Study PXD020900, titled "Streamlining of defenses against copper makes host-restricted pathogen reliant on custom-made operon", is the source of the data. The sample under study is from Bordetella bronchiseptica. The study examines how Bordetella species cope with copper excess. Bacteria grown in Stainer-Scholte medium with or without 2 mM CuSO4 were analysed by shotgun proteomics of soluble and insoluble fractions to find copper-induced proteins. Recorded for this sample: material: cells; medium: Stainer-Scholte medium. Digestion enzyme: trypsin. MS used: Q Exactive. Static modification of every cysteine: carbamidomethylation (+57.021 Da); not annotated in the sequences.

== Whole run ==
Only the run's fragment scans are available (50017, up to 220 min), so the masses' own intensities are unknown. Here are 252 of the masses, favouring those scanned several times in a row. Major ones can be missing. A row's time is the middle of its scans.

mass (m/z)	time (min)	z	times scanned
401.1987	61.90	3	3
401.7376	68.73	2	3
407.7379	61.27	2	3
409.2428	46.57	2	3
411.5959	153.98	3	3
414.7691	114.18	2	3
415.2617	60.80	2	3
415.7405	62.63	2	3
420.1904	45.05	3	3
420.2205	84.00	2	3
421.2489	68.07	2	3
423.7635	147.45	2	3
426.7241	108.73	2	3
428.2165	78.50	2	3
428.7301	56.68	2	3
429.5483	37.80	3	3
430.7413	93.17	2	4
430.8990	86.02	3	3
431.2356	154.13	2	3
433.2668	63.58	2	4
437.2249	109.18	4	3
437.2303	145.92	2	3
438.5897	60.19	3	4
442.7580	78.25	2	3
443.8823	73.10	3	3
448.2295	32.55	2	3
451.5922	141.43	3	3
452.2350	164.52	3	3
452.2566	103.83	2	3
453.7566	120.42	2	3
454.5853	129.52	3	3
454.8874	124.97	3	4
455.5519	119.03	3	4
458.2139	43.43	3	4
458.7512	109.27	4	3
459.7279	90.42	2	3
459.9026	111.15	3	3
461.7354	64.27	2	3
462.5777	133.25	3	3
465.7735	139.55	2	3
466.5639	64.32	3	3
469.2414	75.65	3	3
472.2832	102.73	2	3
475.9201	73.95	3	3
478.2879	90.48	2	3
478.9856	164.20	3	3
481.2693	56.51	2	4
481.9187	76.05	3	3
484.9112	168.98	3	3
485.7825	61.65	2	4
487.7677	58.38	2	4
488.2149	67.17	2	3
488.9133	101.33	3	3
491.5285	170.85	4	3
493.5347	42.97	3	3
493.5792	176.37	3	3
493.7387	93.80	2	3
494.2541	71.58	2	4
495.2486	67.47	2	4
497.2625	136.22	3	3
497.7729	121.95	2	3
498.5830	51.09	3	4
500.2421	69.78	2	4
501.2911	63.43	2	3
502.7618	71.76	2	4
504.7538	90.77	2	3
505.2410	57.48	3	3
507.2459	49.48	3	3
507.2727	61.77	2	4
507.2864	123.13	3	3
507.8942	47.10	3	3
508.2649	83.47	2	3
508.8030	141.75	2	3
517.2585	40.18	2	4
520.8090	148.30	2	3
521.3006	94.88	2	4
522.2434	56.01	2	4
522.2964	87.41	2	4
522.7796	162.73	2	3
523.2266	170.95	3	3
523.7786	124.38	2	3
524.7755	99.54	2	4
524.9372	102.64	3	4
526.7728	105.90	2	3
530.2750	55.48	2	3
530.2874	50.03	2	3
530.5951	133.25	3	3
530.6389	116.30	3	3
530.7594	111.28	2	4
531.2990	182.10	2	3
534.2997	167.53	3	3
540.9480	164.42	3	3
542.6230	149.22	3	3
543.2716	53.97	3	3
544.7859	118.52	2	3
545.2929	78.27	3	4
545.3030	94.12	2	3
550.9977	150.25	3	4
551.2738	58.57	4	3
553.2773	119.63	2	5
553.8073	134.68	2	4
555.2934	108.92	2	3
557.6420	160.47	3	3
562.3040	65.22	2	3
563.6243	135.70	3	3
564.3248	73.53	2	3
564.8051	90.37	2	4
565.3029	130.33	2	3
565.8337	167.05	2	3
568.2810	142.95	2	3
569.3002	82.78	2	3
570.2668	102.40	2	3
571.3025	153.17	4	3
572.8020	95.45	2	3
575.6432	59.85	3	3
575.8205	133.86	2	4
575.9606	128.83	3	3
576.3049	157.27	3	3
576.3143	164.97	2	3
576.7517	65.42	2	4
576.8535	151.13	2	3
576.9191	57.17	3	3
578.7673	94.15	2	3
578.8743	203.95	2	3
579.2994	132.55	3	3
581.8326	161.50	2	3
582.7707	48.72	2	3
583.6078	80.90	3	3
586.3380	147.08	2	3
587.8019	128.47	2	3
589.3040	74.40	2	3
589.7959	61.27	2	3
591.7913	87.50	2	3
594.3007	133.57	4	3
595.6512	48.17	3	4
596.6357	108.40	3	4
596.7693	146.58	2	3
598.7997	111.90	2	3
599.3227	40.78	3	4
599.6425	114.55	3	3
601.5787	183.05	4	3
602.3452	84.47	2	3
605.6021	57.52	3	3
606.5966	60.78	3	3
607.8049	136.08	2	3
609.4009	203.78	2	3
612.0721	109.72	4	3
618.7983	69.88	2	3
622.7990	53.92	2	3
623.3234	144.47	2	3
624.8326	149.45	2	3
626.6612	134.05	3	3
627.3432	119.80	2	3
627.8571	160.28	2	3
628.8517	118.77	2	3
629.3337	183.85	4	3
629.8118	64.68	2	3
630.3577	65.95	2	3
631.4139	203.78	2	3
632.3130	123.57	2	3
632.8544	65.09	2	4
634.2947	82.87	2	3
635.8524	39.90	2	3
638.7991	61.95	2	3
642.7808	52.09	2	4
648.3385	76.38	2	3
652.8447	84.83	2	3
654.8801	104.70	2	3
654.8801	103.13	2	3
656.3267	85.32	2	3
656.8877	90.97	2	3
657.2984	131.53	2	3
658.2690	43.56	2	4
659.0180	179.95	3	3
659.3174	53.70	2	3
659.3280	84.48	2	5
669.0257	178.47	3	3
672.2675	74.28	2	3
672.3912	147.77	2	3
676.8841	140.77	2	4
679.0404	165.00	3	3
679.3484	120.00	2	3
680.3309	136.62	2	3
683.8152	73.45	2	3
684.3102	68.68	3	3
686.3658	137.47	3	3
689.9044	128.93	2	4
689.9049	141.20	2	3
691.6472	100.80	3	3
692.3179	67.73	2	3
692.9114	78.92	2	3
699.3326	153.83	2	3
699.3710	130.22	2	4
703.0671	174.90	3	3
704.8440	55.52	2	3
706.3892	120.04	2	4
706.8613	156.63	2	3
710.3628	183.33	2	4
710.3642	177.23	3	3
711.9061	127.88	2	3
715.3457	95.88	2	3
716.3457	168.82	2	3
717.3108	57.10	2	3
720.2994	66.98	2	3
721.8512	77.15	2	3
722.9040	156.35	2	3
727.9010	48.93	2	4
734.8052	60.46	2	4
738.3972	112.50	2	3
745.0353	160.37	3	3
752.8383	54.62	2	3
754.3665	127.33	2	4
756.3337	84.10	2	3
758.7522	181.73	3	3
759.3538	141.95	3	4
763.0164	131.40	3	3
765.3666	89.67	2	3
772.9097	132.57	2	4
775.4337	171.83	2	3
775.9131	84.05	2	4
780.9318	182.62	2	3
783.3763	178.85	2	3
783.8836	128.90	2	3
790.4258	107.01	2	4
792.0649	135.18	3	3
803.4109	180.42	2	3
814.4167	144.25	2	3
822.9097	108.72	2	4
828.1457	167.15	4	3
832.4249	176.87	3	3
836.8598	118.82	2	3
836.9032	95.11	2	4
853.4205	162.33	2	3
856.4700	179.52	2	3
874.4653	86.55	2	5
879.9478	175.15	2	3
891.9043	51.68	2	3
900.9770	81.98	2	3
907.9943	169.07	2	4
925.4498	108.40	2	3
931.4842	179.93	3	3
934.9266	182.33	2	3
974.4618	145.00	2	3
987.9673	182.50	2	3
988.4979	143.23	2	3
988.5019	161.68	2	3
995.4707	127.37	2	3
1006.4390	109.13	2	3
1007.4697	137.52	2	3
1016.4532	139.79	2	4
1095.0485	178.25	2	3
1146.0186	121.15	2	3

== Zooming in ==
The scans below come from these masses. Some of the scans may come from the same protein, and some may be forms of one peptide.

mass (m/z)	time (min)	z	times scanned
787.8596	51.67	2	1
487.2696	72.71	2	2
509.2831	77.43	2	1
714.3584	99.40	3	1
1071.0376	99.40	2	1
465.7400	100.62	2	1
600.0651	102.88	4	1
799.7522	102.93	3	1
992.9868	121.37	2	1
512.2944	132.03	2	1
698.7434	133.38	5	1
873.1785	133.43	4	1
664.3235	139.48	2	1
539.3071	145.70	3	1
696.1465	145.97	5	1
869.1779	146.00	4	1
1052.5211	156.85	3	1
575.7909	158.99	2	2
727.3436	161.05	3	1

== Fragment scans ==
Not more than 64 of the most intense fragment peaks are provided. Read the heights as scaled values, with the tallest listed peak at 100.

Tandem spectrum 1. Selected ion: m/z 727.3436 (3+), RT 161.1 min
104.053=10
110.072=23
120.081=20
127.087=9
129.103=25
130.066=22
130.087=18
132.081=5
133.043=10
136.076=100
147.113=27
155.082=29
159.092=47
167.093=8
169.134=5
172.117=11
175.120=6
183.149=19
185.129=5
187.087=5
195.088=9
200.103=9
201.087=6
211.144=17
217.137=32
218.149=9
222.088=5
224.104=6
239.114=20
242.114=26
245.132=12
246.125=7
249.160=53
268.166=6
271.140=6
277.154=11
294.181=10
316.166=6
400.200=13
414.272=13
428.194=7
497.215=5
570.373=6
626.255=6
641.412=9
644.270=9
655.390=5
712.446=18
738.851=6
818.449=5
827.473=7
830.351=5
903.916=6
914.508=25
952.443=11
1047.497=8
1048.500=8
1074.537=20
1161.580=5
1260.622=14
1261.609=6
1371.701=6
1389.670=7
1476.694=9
Best candidate: LYPGSWSEWCSDAARPVAK
Confidence in the match: confident
Next best: none close
Source protein: Rhodanese-like protein (L490_1687, A0ABR4RC43)
Fragment matches: 127.087: internal-PG-CO | 129.103: y1-H2O | 130.087: y1-NH3 | 133.043: imm C(cam) | 136.076: imm Y | 147.113: y1 | 155.082: internal-PG | 159.092: imm W | 218.149: y2 | 224.104: internal-PGS-H2O | 242.114: internal-PGS | 249.160: a2 | 268.166: internal-PVA | 277.154: b2 | 414.272: y4 | 428.194: internal-PGSW | 570.373: y5 | 641.412: y6 | 644.270: internal-PGSWSE | 712.446: y7 | 738.851: y13++ | 827.473: y8 | 903.916: y16++ | 914.508: y9 | 952.443: y17++ | 1074.537: y10 | 1260.622: y11 | 1389.670: y12 | 1476.694: y13

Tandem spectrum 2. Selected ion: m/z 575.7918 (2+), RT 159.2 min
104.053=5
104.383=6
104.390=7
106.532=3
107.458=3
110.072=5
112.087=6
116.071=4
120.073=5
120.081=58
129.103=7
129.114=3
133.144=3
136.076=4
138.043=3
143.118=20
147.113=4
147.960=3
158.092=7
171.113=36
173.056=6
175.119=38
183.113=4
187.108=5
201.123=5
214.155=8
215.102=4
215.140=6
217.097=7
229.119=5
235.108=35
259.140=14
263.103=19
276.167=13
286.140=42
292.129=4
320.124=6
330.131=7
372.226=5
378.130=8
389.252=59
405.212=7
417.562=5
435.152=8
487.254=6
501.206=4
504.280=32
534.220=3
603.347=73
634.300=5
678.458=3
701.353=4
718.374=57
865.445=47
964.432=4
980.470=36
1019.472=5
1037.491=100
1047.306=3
Best candidate: IGDFDVDLTR
Confidence in the match: confident
Next best: none close
Source protein: Imidazoleglycerol-phosphate dehydratase (hisB, Q7WDY2)
Fragment matches: 112.087: imm R-NH3 | 120.081: imm F | 129.114: imm R | 143.118: a2 | 158.092: y1-NH3 | 171.113: b2 | 173.056: internal-GD | 175.119: y1 | 187.108: internal-DV-CO | 201.123: internal-DL-CO | 215.102: internal-DV | 215.140: internal-LT | 229.119: internal-DL | 235.108: internal-DF-CO | 259.140: y2-NH3 | 263.103: internal-DF | 276.167: y2 | 286.140: b3 | 320.124: internal-GDF | 330.131: internal-DVD | 372.226: y3-NH3 | 378.130: internal-DFD | 389.252: y3 | 435.152: internal-GDFD | 487.254: y4-NH3 | 504.280: y4 | 603.347: y5 | 701.353: y6-NH3 | 718.374: y6 | 865.445: y7 | 980.470: y8 | 1019.472: y9-H2O | 1037.491: y9

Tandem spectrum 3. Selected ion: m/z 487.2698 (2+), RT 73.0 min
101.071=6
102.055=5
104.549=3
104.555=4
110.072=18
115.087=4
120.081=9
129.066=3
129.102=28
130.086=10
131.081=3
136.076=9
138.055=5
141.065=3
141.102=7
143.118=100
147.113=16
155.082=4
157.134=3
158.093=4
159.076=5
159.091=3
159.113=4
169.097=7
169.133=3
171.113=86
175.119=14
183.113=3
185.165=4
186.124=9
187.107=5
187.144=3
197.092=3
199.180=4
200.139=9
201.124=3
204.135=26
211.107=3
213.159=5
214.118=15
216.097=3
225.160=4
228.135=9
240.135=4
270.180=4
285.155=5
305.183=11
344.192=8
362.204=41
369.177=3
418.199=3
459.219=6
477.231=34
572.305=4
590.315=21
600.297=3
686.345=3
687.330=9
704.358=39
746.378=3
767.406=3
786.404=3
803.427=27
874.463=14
Best candidate: VAVNLDGTGK
Confidence in the match: confident
Next best: none close
Source protein: Imidazoleglycerol-phosphate dehydratase (hisB, Q7WDY2)
Fragment matches: 129.102: y1-H2O | 130.086: y1-NH3 | 131.081: internal-GT-CO | 141.065: internal-GT-H2O | 143.118: a2 | 147.113: y1 | 159.076: internal-GT | 171.113: b2 | 186.124: y2-H2O | 187.107: y2-NH3 | 200.139: internal-NL-CO | 204.135: y2 | 214.118: internal-VN | 216.097: internal-GTG | 228.135: internal-NL | 270.180: b3 | 285.155: internal-AVN | 305.183: y3 | 344.192: y4-H2O | 362.204: y4 | 459.219: y5-H2O | 477.231: y5 | 572.305: y6-H2O | 590.315: y6 | 686.345: y7-H2O | 687.330: y7-NH3 | 704.358: y7 | 786.404: y8-NH3 | 803.427: y8 | 874.463: y9

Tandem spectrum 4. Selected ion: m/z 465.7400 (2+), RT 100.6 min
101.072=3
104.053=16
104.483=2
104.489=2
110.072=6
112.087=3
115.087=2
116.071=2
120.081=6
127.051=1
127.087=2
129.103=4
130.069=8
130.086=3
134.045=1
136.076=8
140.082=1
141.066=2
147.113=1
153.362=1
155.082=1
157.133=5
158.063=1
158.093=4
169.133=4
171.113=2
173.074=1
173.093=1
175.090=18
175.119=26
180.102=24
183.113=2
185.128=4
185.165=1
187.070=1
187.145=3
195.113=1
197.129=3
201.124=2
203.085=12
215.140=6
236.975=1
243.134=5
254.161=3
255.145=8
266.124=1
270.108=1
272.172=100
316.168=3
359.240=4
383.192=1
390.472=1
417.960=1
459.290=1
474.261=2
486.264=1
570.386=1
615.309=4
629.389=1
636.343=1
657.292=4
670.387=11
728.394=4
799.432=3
Best candidate: MALEVDPR
Confidence in the match: confident
Next best: none close
Source protein: Imidazoleglycerol-phosphate dehydratase (hisB, Q7WDY2)
Fragment matches: 104.053: imm M | 112.087: imm R-NH3 | 157.133: internal-AL-CO | 158.093: y1-NH3 | 175.090: a2 | 175.119: y1 | 185.128: internal-AL | 203.085: b2 | 215.140: internal-LE-CO | 243.134: internal-LE | 254.161: y2-H2O | 255.145: y2-NH3 | 272.172: y2 | 316.168: b3 | 486.264: y4 | 615.309: y5 | 728.394: y6 | 799.432: y7

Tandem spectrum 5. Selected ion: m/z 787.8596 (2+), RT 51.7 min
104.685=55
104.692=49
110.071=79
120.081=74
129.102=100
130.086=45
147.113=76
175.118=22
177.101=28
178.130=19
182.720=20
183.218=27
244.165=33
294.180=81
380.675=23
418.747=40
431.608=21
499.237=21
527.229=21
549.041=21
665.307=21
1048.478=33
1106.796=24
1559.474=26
Best candidate: GFNAHHQCETVFK
Confidence in the match: leaning
Next best: none close
Source protein: Imidazoleglycerol-phosphate dehydratase (hisB, Q7WDY2), if the peptide is right
Fragment matches: 110.071: imm H | 120.081: imm F | 129.102: y1-H2O | 130.086: y1-NH3 | 147.113: y1 | 177.101: a2 | 294.180: y2 | 499.237: a5 | 527.229: b5 | 1048.478: y8

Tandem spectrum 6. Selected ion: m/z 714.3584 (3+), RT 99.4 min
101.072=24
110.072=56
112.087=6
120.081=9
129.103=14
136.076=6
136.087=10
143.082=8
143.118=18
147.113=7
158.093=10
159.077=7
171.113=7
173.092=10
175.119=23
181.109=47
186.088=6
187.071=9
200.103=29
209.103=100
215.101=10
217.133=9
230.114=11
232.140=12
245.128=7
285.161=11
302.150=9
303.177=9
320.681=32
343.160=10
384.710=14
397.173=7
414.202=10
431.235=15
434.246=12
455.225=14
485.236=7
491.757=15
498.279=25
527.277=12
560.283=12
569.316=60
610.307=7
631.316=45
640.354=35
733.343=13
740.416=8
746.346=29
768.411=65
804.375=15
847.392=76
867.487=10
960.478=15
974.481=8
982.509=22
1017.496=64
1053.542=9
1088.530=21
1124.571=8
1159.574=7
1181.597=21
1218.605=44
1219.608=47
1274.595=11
Best candidate: RAQAAAAQVDAAGITDAEQAGR
Confidence in the match: confident
Next best: none close
Source protein: Signal peptidase I (lep, A0A0H3LUB0)
Fragment matches: 101.072: imm Q | 112.087: imm R-NH3 | 143.082: internal-AA | 143.118: internal-GI-CO | 158.093: y1-NH3 | 159.077: internal-DA-CO | 171.113: internal-GI | 175.119: y1 | 187.071: internal-DA | 200.103: internal-AQ | 215.101: internal-VD | 232.140: y2 | 285.161: b6++ | 303.177: y3 | 320.681: b7++ | 343.160: internal-QVD | 384.710: b8++ | 414.202: internal-AQVD | 431.235: y4 | 434.246: b9++ | 491.757: b10++ | 498.279: b5 | 527.277: b11++ | 560.283: y5 | 569.316: b6 | 631.316: y6 | 640.354: b7 | 740.416: a8 | 746.346: y7 | 768.411: b8 | 847.392: y8 | 867.487: b9 | 960.478: y9 | 982.509: b10 | 1017.496: y10 | 1053.542: b11 | 1088.530: y11 | 1124.571: b12 | 1159.574: y12 | 1181.597: b13 | 1274.595: y13
Looks chimeric with: HAPFGLAGGGAGAMGR, 2+, precursor 713.85. Ions: 209.103: b2 | 733.343: y9 | 804.375: y10 | 974.481: y12 | 1218.605: y14

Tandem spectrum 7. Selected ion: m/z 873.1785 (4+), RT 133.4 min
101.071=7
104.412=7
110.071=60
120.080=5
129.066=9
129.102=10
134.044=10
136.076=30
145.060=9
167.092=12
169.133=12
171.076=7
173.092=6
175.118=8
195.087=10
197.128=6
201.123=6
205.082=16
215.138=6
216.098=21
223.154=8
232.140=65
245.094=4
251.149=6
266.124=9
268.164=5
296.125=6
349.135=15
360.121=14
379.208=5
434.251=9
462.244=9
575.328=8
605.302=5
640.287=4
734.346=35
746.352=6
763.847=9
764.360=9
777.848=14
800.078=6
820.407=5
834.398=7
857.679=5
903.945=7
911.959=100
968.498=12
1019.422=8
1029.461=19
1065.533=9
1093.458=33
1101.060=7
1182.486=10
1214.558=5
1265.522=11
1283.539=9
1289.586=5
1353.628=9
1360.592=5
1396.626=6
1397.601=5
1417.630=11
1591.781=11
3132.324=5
Best candidate: YRGEVEPM(+15.99)DPVAGHIPGALNRPNTENLQADGR
Confidence in the match: fairly confident
Next best: none close
Source protein: Rhodanese-like protein (L490_1687, A0ABR4RC43)
Fragment matches: 101.071: imm Q | 110.071: imm H | 129.066: internal-AG | 136.076: imm Y | 167.092: internal-GH-CO | 169.133: internal-PV-CO | 175.118: y1 | 195.087: internal-GH | 197.128: internal-PV | 216.098: internal-NT | 223.154: internal-HI-CO | 232.140: y2 | 245.094: internal-PM(+15.99) | 251.149: internal-HI | 266.124: internal-AGH | 268.164: internal-PVA | 360.121: internal-PM(+15.99)D | 379.208: internal-AGHI | 462.244: internal-PVAGH | 575.328: internal-PVAGHI | 605.302: b5 | 734.346: b6 | 777.848: b14++ | 834.398: b15++ | 911.959: y17++ | 968.498: y18++ | 1029.461: b9-CH4SO | 1065.533: y20++ | 1093.458: b9 | 1101.060: y21++ | 1214.558: y11 | 1289.586: b11 | 1353.628: y12-NH3 | 1417.630: b13

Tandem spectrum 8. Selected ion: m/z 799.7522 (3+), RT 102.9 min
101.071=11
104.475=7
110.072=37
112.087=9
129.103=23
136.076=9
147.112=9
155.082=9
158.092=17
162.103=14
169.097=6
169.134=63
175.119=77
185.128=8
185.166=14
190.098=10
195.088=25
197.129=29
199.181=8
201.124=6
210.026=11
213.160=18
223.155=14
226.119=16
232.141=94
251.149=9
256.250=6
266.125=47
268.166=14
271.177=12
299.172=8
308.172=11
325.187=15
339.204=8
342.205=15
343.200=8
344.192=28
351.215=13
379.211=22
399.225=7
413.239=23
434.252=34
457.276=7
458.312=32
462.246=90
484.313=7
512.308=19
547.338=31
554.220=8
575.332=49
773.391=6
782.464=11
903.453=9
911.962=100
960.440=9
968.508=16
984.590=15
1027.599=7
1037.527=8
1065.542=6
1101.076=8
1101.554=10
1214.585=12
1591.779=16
Compared with scan 7, the neutral mass is about 1092.45 Da lighter. The peaks in common include scan 7's y1, y2, y11, y17++, y18++ and y20++. Moved by the same mass: that scan's b13 to 325.187 (b4 here).
Best candidate: PVAGHIPGALNRPNTENLQADGR
Confidence in the match: fairly confident
Next best: none close
Source protein: Rhodanese-like protein (L490_1687, A0ABR4RC43)
Fragment matches: 101.071: imm Q | 110.072: imm H | 112.087: imm R-NH3 | 155.082: internal-PG | 158.092: y1-NH3 | 169.134: a2 | 175.119: y1 | 185.128: internal-AL | 195.088: internal-GH | 197.129: b2 | 223.155: internal-HI-CO | 226.119: internal-PGA | 232.141: y2 | 251.149: internal-HI | 266.125: internal-AGH | 268.166: b3 | 299.172: internal-ALN | 308.172: internal-GHI | 325.187: b4 | 339.204: internal-IPGA | 379.211: internal-AGHI | 434.252: a5 | 462.246: b5 | 547.338: a6 | 575.332: b6 | 773.391: y7 | 903.453: y17-NH3++ | 911.962: y17++ | 968.508: y18++ | 1065.542: y20++ | 1214.585: y11

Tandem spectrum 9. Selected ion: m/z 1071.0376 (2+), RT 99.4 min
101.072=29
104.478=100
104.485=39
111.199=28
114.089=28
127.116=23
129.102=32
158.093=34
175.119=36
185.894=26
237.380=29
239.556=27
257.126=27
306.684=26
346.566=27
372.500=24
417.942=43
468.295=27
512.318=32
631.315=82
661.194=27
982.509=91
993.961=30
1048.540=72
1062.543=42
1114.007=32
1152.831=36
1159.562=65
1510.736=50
The same neutral mass as scan 6, at another charge and at about the same time. Recurring here: scan 6's b10, y1, y6 and y12.
Best candidate: RAQAAAAQVDAAGITDAEQAGR
Confidence in the match: tentative
Next best: none close
Source protein: Signal peptidase I (lep, A0A0H3LUB0), if the peptide is right
Fragment matches: 101.072: imm Q | 158.093: y1-NH3 | 175.119: y1 | 257.126: internal-QAG | 631.315: y6 | 982.509: b10 | 1062.543: p-NH3++ | 1159.562: y12 | 1510.736: b16

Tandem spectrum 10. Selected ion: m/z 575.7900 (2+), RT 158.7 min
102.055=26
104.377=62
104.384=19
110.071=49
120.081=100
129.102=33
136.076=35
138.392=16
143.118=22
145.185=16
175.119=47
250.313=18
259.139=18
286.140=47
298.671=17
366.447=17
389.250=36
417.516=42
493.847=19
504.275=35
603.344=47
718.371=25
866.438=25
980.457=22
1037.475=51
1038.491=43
Same precursor as scan 2. Recurring here: scan 2's b3, y1, y3, y4, y5, y6 and y8.
Best candidate: IGDFDVDLTR
Confidence in the match: confident
Next best: none close
Source protein: Imidazoleglycerol-phosphate dehydratase (hisB, Q7WDY2)
Fragment matches: 120.081: imm F | 143.118: a2 | 175.119: y1 | 259.139: y2-NH3 | 286.140: b3 | 389.250: y3 | 504.275: y4 | 603.344: y5 | 718.371: y6 | 980.457: y8

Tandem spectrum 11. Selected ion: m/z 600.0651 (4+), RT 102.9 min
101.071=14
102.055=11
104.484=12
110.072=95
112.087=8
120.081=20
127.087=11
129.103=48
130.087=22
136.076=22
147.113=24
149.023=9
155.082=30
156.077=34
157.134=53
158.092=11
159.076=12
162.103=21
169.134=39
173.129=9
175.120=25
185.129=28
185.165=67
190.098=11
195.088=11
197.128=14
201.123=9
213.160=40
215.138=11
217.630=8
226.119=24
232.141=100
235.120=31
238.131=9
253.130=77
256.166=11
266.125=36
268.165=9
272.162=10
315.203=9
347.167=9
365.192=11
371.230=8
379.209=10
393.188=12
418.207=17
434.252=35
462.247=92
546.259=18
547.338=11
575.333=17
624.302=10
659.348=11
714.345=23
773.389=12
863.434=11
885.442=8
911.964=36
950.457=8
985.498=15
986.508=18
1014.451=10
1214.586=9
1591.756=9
Same neutral mass as scan 8, at another charge and at about the same time. The peaks in common include that scan's b3, b5, b6, y1, y2, y7, y11 and y17++.
Best candidate: PVAGHIPGALNRPNTENLQADGR
Confidence in the match: confident
Next best: none close
Source protein: Rhodanese-like protein (L490_1687, A0ABR4RC43)
Fragment matches: 101.071: imm Q | 102.055: imm E | 110.072: imm H | 112.087: imm R-NH3 | 158.092: y1-NH3 | 169.134: a2 | 175.120: y1 | 197.128: b2 | 226.119: internal-PGA | 232.141: y2 | 266.125: internal-AGH | 268.165: b3 | 347.167: y3 | 365.192: internal-VAGH | 379.209: internal-AGHI | 418.207: y4 | 434.252: a5 | 462.247: b5 | 546.259: y5 | 547.338: a6 | 575.333: b6 | 659.348: y6 | 773.389: y7 | 863.434: y16++ | 911.964: y17++ | 1214.586: y11

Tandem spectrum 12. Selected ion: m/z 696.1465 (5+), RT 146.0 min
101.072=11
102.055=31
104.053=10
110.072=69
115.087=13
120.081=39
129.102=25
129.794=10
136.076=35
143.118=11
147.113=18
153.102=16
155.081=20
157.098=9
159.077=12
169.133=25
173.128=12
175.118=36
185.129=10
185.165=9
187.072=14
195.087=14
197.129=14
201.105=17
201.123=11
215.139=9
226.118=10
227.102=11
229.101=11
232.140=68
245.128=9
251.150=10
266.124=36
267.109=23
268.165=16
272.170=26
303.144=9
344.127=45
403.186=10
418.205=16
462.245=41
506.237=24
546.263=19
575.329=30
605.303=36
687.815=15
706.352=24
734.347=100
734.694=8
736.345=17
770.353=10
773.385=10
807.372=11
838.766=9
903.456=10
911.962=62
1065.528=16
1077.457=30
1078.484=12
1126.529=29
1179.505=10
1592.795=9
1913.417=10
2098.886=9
Best candidate: YRGEVEPMDPVAGHIPGALNRPNTENLQADGR isolated at M+3
Confidence in the match: fairly confident
Next best: none close
Source protein: Rhodanese-like protein (L490_1687, A0ABR4RC43)
Fragment matches: 101.072: imm Q | 102.055: imm E | 104.053: imm M | 110.072: imm H | 136.076: imm Y | 155.081: internal-PG | 159.077: internal-GE-CO | 169.133: internal-PV-CO | 175.118: y1 | 185.129: internal-AL | 187.072: internal-GE | 195.087: internal-GH | 197.129: internal-PV | 201.105: internal-PM-CO | 226.118: internal-PGA | 227.102: internal-EP | 229.101: internal-PM | 232.140: y2 | 251.150: internal-HI | 266.124: internal-AGH | 268.165: internal-PVA | 303.144: b2-NH3 | 344.127: internal-PMD | 418.205: y4 | 462.245: internal-PVAGH | 506.237: b4 | 546.263: y5 | 575.329: internal-PVAGHI | 605.303: b5 | 706.352: a6 | 734.347: b6 | 773.385: y7 | 903.456: y17-NH3++ | 911.962: y17++ | 1065.528: y20++ | 1077.457: b9

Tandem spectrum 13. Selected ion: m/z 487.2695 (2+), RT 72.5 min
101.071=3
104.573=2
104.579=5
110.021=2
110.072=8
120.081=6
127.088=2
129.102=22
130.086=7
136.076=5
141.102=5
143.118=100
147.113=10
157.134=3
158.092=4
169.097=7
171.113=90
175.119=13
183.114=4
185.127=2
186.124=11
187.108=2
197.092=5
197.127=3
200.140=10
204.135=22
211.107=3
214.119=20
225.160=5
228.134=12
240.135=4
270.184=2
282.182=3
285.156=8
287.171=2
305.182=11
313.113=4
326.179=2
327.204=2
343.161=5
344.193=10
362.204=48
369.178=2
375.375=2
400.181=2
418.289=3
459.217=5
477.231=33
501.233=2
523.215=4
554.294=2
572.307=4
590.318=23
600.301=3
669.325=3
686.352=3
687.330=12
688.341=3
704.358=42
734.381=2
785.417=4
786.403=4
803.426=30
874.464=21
Same precursor as scan 3. The peaks in common include scan 3's y2, y3, y4, y5, y6, y7, y8 and y9.
Best candidate: VAVNLDGTGK
Confidence in the match: confident
Next best: none close
Source protein: Imidazoleglycerol-phosphate dehydratase (hisB, Q7WDY2)
Fragment matches: 129.102: y1-H2O | 130.086: y1-NH3 | 143.118: a2 | 147.113: y1 | 171.113: b2 | 186.124: y2-H2O | 187.108: y2-NH3 | 200.140: internal-NL-CO | 204.135: y2 | 214.119: internal-VN | 228.134: internal-NL | 270.184: b3 | 285.156: internal-AVN | 287.171: y3-H2O | 305.182: y3 | 327.204: internal-VNL | 343.161: internal-NLD | 344.193: y4-H2O | 362.204: y4 | 400.181: internal-NLDG | 459.217: y5-H2O | 477.231: y5 | 572.307: y6-H2O | 590.318: y6 | 686.352: y7-H2O | 687.330: y7-NH3 | 704.358: y7 | 785.417: y8-H2O | 786.403: y8-NH3 | 803.426: y8 | 874.464: y9

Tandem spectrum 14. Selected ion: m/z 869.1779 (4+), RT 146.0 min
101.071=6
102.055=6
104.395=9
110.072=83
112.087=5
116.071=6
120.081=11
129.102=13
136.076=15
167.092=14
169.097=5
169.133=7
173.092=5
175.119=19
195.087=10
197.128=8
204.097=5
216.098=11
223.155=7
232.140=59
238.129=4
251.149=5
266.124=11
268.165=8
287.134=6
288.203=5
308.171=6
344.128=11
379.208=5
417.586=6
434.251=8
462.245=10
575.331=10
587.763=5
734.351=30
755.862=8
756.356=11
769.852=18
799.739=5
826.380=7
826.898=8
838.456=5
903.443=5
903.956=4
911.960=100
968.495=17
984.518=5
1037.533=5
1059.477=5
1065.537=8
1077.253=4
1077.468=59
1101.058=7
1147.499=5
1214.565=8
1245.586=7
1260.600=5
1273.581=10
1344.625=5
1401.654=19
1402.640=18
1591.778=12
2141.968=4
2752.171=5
Against scan 7, the neutral mass is about 16.00 Da lighter. Shared peaks include scan 7's b6, y1, y2, y11, y17++, y18++, y20++ and y21++. Moved by the same mass, divided by the ion's charge: scan 7's b9 to 1077.468, b11 to 1273.581, b13 to 1401.654, b14++ to 769.852.
Best candidate: YRGEVEPMDPVAGHIPGALNRPNTENLQADGR
Confidence in the match: fairly confident
Next best: none close
Source protein: Rhodanese-like protein (L490_1687, A0ABR4RC43)
Fragment matches: 101.071: imm Q | 102.055: imm E | 110.072: imm H | 112.087: imm R-NH3 | 136.076: imm Y | 167.092: internal-GH-CO | 169.133: internal-PV-CO | 175.119: y1 | 195.087: internal-GH | 197.128: internal-PV | 216.098: internal-NT | 223.155: internal-HI-CO | 232.140: y2 | 251.149: internal-HI | 266.124: internal-AGH | 268.165: internal-PVA | 308.171: internal-GHI | 344.128: internal-PMD | 379.208: internal-AGHI | 462.245: internal-PVAGH | 575.331: internal-PVAGHI | 587.763: b10++ | 734.351: b6 | 756.356: y7-NH3 | 769.852: b14++ | 799.739: y23+++ | 903.443: b17++ | 911.960: y17++ | 968.495: y18++ | 1059.477: b9-H2O | 1065.537: y20++ | 1077.468: b9 | 1101.058: y21++ | 1214.565: y11 | 1245.586: a11 | 1273.581: b11 | 1344.625: b12 | 1401.654: b13

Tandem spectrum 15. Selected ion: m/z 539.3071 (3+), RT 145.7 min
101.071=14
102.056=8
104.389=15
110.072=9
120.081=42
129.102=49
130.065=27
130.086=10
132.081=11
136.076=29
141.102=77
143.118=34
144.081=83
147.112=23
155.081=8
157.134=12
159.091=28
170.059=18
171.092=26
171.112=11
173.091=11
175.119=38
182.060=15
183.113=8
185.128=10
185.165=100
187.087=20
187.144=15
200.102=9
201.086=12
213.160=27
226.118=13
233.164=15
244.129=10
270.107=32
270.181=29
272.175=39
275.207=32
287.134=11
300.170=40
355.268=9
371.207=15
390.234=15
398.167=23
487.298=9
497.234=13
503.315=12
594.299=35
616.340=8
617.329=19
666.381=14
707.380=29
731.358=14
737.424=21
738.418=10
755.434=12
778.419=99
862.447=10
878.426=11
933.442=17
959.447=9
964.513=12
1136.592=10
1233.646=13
Best candidate: IVGLPGDQVAYLDKK
Confidence in the match: confident
Next best: none close
Source protein: Signal peptidase I (lep, A0A0H3LUB0)
Fragment matches: 101.071: imm Q | 129.102: y1-H2O | 130.086: y1-NH3 | 136.076: imm Y | 147.112: y1 | 185.165: a2 | 213.160: b2 | 270.107: internal-PGD | 270.181: b3 | 275.207: y2 | 390.234: y3 | 398.167: internal-PGDQ | 497.234: internal-PGDQV | 503.315: y4 | 617.329: y11++ | 666.381: y5 | 737.424: y6 | 1136.592: y10 | 1233.646: y11
Looks chimeric with: LWALGYAQR, 2+, precursor 539.30. Ions: 175.119: y1 | 300.170: b2 | 371.207: b3 | 594.299: y5 | 707.380: y6 | 778.419: y7

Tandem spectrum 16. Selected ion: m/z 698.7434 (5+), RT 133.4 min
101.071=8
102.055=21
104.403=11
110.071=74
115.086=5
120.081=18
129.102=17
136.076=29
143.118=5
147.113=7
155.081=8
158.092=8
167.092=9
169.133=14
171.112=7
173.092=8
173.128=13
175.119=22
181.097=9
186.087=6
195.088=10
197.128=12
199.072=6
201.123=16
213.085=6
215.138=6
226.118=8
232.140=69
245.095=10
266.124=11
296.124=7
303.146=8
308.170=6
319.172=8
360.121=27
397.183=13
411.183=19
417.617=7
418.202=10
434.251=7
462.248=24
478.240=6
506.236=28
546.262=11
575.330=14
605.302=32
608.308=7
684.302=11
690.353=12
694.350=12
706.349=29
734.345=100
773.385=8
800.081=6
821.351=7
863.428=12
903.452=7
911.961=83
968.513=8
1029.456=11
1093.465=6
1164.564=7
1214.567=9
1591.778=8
The same neutral mass as scan 7, at another charge and at about the same time. Shared peaks include scan 7's b5, b6, b9, y1, y2, y11, y17++ and y18++.
Best candidate: YRGEVEPM(+15.99)DPVAGHIPGALNRPNTENLQADGR
Confidence in the match: fairly confident
Next best: none close
Source protein: Rhodanese-like protein (L490_1687, A0ABR4RC43)
Fragment matches: 101.071: imm Q | 102.055: imm E | 110.071: imm H | 136.076: imm Y | 143.118: internal-VA-CO | 155.081: internal-PG | 158.092: y1-NH3 | 167.092: internal-GH-CO | 169.133: internal-PV-CO | 171.112: internal-VA | 175.119: y1 | 195.088: internal-GH | 197.128: internal-PV | 213.085: internal-DP | 226.118: internal-PGA | 232.140: y2 | 245.095: internal-PM(+15.99) | 266.124: internal-AGH | 303.146: b2-NH3 | 308.170: internal-GHI | 360.121: internal-PM(+15.99)D | 418.202: y4 | 462.248: internal-PVAGH | 478.240: a4 | 506.236: b4 | 546.262: y5 | 575.330: internal-PVAGHI | 605.302: b5 | 608.308: y17+++ | 706.349: a6 | 734.345: b6 | 773.385: y7 | 863.428: y16++ | 903.452: y17-NH3++ | 911.961: y17++ | 968.513: y18++ | 1029.456: b9-CH4SO | 1093.465: b9 | 1214.567: y11

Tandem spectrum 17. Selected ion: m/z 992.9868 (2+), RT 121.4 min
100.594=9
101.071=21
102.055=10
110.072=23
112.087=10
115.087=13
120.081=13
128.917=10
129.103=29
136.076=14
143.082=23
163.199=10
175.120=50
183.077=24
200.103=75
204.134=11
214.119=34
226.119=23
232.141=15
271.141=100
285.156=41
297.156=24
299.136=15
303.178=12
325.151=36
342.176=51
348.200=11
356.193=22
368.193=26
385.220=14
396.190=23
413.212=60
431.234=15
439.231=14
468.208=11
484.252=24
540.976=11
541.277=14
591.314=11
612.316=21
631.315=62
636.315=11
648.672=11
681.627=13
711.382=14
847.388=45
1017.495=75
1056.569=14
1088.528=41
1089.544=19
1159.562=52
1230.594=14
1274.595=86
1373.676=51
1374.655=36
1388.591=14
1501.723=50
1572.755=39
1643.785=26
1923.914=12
Relative to scan 6, the neutral mass is about 156.09 Da lighter. The peaks in common include that scan's y3, y4, y6, y8, y10, y11, y12 and y13. Moved by the same mass: scan 6's b5 to 342.176 (b4 here), b6 to 413.212 (b5 here), b7 to 484.252 (b6 here), b8 to 612.316 (b7 here), b9 to 711.382 (b8 here).
Best candidate: AQAAAAQVDAAGITDAEQAGR
Confidence in the match: confident
Next best: none close
Source protein: Signal peptidase I (lep, A0A0H3LUB0)
Fragment matches: 101.071: imm Q | 102.055: imm E | 112.087: imm R-NH3 | 115.087: internal-AA-CO | 143.082: internal-AA | 175.120: y1 | 183.077: b2-NH3 | 200.103: b2 | 214.119: internal-AAA | 232.141: y2 | 271.141: b3 | 285.156: internal-AAAA | 303.178: y3 | 325.151: b4-NH3 | 342.176: b4 | 385.220: a5 | 396.190: b5-NH3 | 413.212: b5 | 431.234: y4 | 484.252: b6 | 612.316: b7 | 631.315: y6 | 711.382: b8 | 847.388: y8 | 1017.495: y10 | 1088.528: y11 | 1159.562: y12 | 1274.595: y13 | 1373.676: y14 | 1501.723: y15 | 1572.755: y16 | 1643.785: y17

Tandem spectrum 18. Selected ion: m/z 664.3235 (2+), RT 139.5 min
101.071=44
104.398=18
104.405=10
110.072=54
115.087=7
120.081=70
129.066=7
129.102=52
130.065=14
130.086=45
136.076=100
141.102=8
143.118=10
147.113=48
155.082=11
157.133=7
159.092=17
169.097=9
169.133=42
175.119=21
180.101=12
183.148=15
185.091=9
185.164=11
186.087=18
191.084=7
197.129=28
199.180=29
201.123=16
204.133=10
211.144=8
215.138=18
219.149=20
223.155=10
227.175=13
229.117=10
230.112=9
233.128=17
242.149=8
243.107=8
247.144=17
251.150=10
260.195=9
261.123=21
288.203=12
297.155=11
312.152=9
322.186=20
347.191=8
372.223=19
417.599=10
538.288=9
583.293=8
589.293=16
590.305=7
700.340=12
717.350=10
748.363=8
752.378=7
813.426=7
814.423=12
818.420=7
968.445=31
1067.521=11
Best candidate: YPVDTDVDYIK
Confidence in the match: confident
Next best: none close
Source protein: Signal peptidase I (lep, A0A0H3LUB0)
Fragment matches: 129.102: y1-H2O | 130.086: y1-NH3 | 136.076: imm Y | 147.113: y1 | 233.128: a2 | 260.195: y2 | 261.123: b2 | 312.152: internal-PVD | 538.288: y4 | 752.378: y6 | 968.445: y8 | 1067.521: y9

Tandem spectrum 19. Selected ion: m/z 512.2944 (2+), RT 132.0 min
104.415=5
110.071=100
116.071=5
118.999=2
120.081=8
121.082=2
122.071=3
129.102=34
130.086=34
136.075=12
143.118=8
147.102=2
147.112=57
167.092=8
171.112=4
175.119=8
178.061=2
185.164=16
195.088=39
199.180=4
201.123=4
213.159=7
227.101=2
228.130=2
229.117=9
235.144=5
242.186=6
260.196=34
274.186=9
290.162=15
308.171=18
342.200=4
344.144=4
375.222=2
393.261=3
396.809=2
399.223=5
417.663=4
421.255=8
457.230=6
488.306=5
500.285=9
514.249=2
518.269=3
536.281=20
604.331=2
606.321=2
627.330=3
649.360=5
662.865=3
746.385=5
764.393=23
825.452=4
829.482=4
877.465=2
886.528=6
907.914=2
Best candidate: HGLIDLDIK
Confidence in the match: confident
Next best: none close
Source protein: Imidazoleglycerol-phosphate dehydratase (hisB, Q7WDY2)
Fragment matches: 110.071: imm H | 129.102: y1-H2O | 130.086: y1-NH3 | 143.118: internal-GL-CO | 147.112: y1 | 167.092: a2 | 171.112: internal-GL | 195.088: b2 | 201.123: internal-ID-CO | 229.117: internal-ID | 242.186: y2-H2O | 260.196: y2 | 290.162: b3-H2O | 308.171: b3 | 342.200: internal-LID | 344.144: internal-DLD | 375.222: y3 | 393.261: a4 | 399.223: internal-GLID | 421.255: b4 | 457.230: internal-IDLD | 488.306: y4 | 518.269: b5-H2O | 536.281: b5 | 649.360: b6 | 746.385: b7-H2O | 764.393: b7 | 886.528: y8

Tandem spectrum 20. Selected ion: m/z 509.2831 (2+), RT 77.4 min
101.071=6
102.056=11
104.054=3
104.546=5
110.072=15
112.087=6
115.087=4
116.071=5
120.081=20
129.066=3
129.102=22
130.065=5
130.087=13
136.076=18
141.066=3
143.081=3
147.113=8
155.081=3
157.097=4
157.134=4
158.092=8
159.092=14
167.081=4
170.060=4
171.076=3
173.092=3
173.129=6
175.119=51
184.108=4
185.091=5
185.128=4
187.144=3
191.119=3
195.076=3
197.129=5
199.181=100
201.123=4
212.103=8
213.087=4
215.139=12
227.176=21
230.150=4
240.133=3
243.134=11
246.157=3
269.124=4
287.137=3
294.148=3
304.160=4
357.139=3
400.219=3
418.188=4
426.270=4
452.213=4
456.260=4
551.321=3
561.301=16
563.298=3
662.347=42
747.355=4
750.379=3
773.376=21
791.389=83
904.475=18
Best candidate: IIETGSLER
Confidence in the match: confident
Next best: none close
Source protein: Signal peptidase I (lep, A0A0H3LUB0)
Fragment matches: 102.056: imm E | 112.087: imm R-NH3 | 158.092: y1-NH3 | 173.129: internal-SL-CO | 175.119: y1 | 199.181: a2 | 201.123: internal-SL | 215.139: internal-IE-CO | 227.176: b2 | 243.134: internal-IE | 287.137: y2-NH3 | 304.160: y2 | 400.219: y3-NH3 | 561.301: y5 | 662.347: y6 | 773.376: y7-H2O | 791.389: y7 | 904.475: y8

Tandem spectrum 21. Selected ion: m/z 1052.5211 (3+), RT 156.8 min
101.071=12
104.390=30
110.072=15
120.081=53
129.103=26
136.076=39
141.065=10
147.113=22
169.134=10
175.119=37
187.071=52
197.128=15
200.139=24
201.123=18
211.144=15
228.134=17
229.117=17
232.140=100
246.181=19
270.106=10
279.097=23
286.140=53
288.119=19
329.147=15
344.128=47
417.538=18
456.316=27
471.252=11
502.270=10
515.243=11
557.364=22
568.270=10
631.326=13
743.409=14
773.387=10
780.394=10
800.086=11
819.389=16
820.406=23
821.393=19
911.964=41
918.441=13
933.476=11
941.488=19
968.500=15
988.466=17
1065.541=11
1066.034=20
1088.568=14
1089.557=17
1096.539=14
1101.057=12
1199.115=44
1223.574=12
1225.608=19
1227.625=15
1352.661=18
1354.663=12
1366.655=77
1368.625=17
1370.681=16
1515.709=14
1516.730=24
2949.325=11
Best candidate: GEVEPMDPVAGHIPGALNRPNTENLQADGR isolated at M+1
Confidence in the match: fairly confident
Next best: none close
Source protein: Rhodanese-like protein (L490_1687, A0ABR4RC43)
Fragment matches: 101.071: imm Q | 110.072: imm H | 175.119: y1 | 187.071: b2 | 228.134: internal-VAG | 232.140: y2 | 286.140: b3 | 344.128: internal-PMD | 773.387: y7 | 911.964: y17++ | 968.500: y18++ | 1065.541: y20++ | 1066.034: y20++ isotope | 1101.057: y21++ | 1199.115: y23++ | 1352.661: y12-H2O | 1370.681: y12

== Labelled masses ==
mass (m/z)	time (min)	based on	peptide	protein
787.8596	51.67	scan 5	GFNAHHQCETVFK (uncertain)	hisB, if the peptide is right
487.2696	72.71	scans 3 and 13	VAVNLDGTGK	hisB
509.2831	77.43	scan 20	IIETGSLER	lep
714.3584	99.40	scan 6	RAQAAAAQVDAAGITDAEQAGR	lep
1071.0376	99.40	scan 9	RAQAAAAQVDAAGITDAEQAGR (uncertain)	lep, if the peptide is right
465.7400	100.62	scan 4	MALEVDPR	hisB
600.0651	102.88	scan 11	PVAGHIPGALNRPNTENLQADGR	Rhodanese-like protein (A0ABR4RC43)
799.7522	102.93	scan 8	PVAGHIPGALNRPNTENLQADGR	Rhodanese-like protein (A0ABR4RC43)
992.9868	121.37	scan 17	AQAAAAQVDAAGITDAEQAGR	lep
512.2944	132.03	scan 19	HGLIDLDIK	hisB
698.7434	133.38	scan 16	YRGEVEPM(+15.99)DPVAGHIPGALNRPNTENLQADGR	Rhodanese-like protein (A0ABR4RC43)
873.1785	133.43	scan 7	YRGEVEPM(+15.99)DPVAGHIPGALNRPNTENLQADGR	Rhodanese-like protein (A0ABR4RC43)
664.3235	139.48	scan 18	YPVDTDVDYIK	lep
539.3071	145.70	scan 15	IVGLPGDQVAYLDKK	lep
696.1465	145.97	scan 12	YRGEVEPMDPVAGHIPGALNRPNTENLQADGR isolated at M+3	Rhodanese-like protein (A0ABR4RC43)
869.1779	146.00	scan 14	YRGEVEPMDPVAGHIPGALNRPNTENLQADGR	Rhodanese-like protein (A0ABR4RC43)
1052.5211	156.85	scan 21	GEVEPMDPVAGHIPGALNRPNTENLQADGR isolated at M+1	Rhodanese-like protein (A0ABR4RC43)
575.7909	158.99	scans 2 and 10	IGDFDVDLTR	hisB
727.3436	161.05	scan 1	LYPGSWSEWCSDAARPVAK	Rhodanese-like protein (A0ABR4RC43)

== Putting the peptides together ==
- Scans 1, 7, 8, 11, 12, 14, 16 and 21: 4 peptides of Rhodanese-like protein (L490_1687, A0ABR4RC43). These scans cover residues 182-213 and 263-281 of its 283 residues.
- Scans 2, 3, 4, 10, 13 and 19: 4 peptides of Imidazoleglycerol-phosphate dehydratase (hisB, Q7WDY2). These scans cover residues 17-26, 46-54, 126-135 and 176-183 of its 195 residues. Scan 5 may belong here too.
- Scans 6, 15, 17, 18 and 20: 5 peptides of Signal peptidase I (lep, A0A0H3LUB0). These scans cover residues 34-55, 130-138, 146-156 and 158-172 of its 294 residues. Scan 9 may belong here too.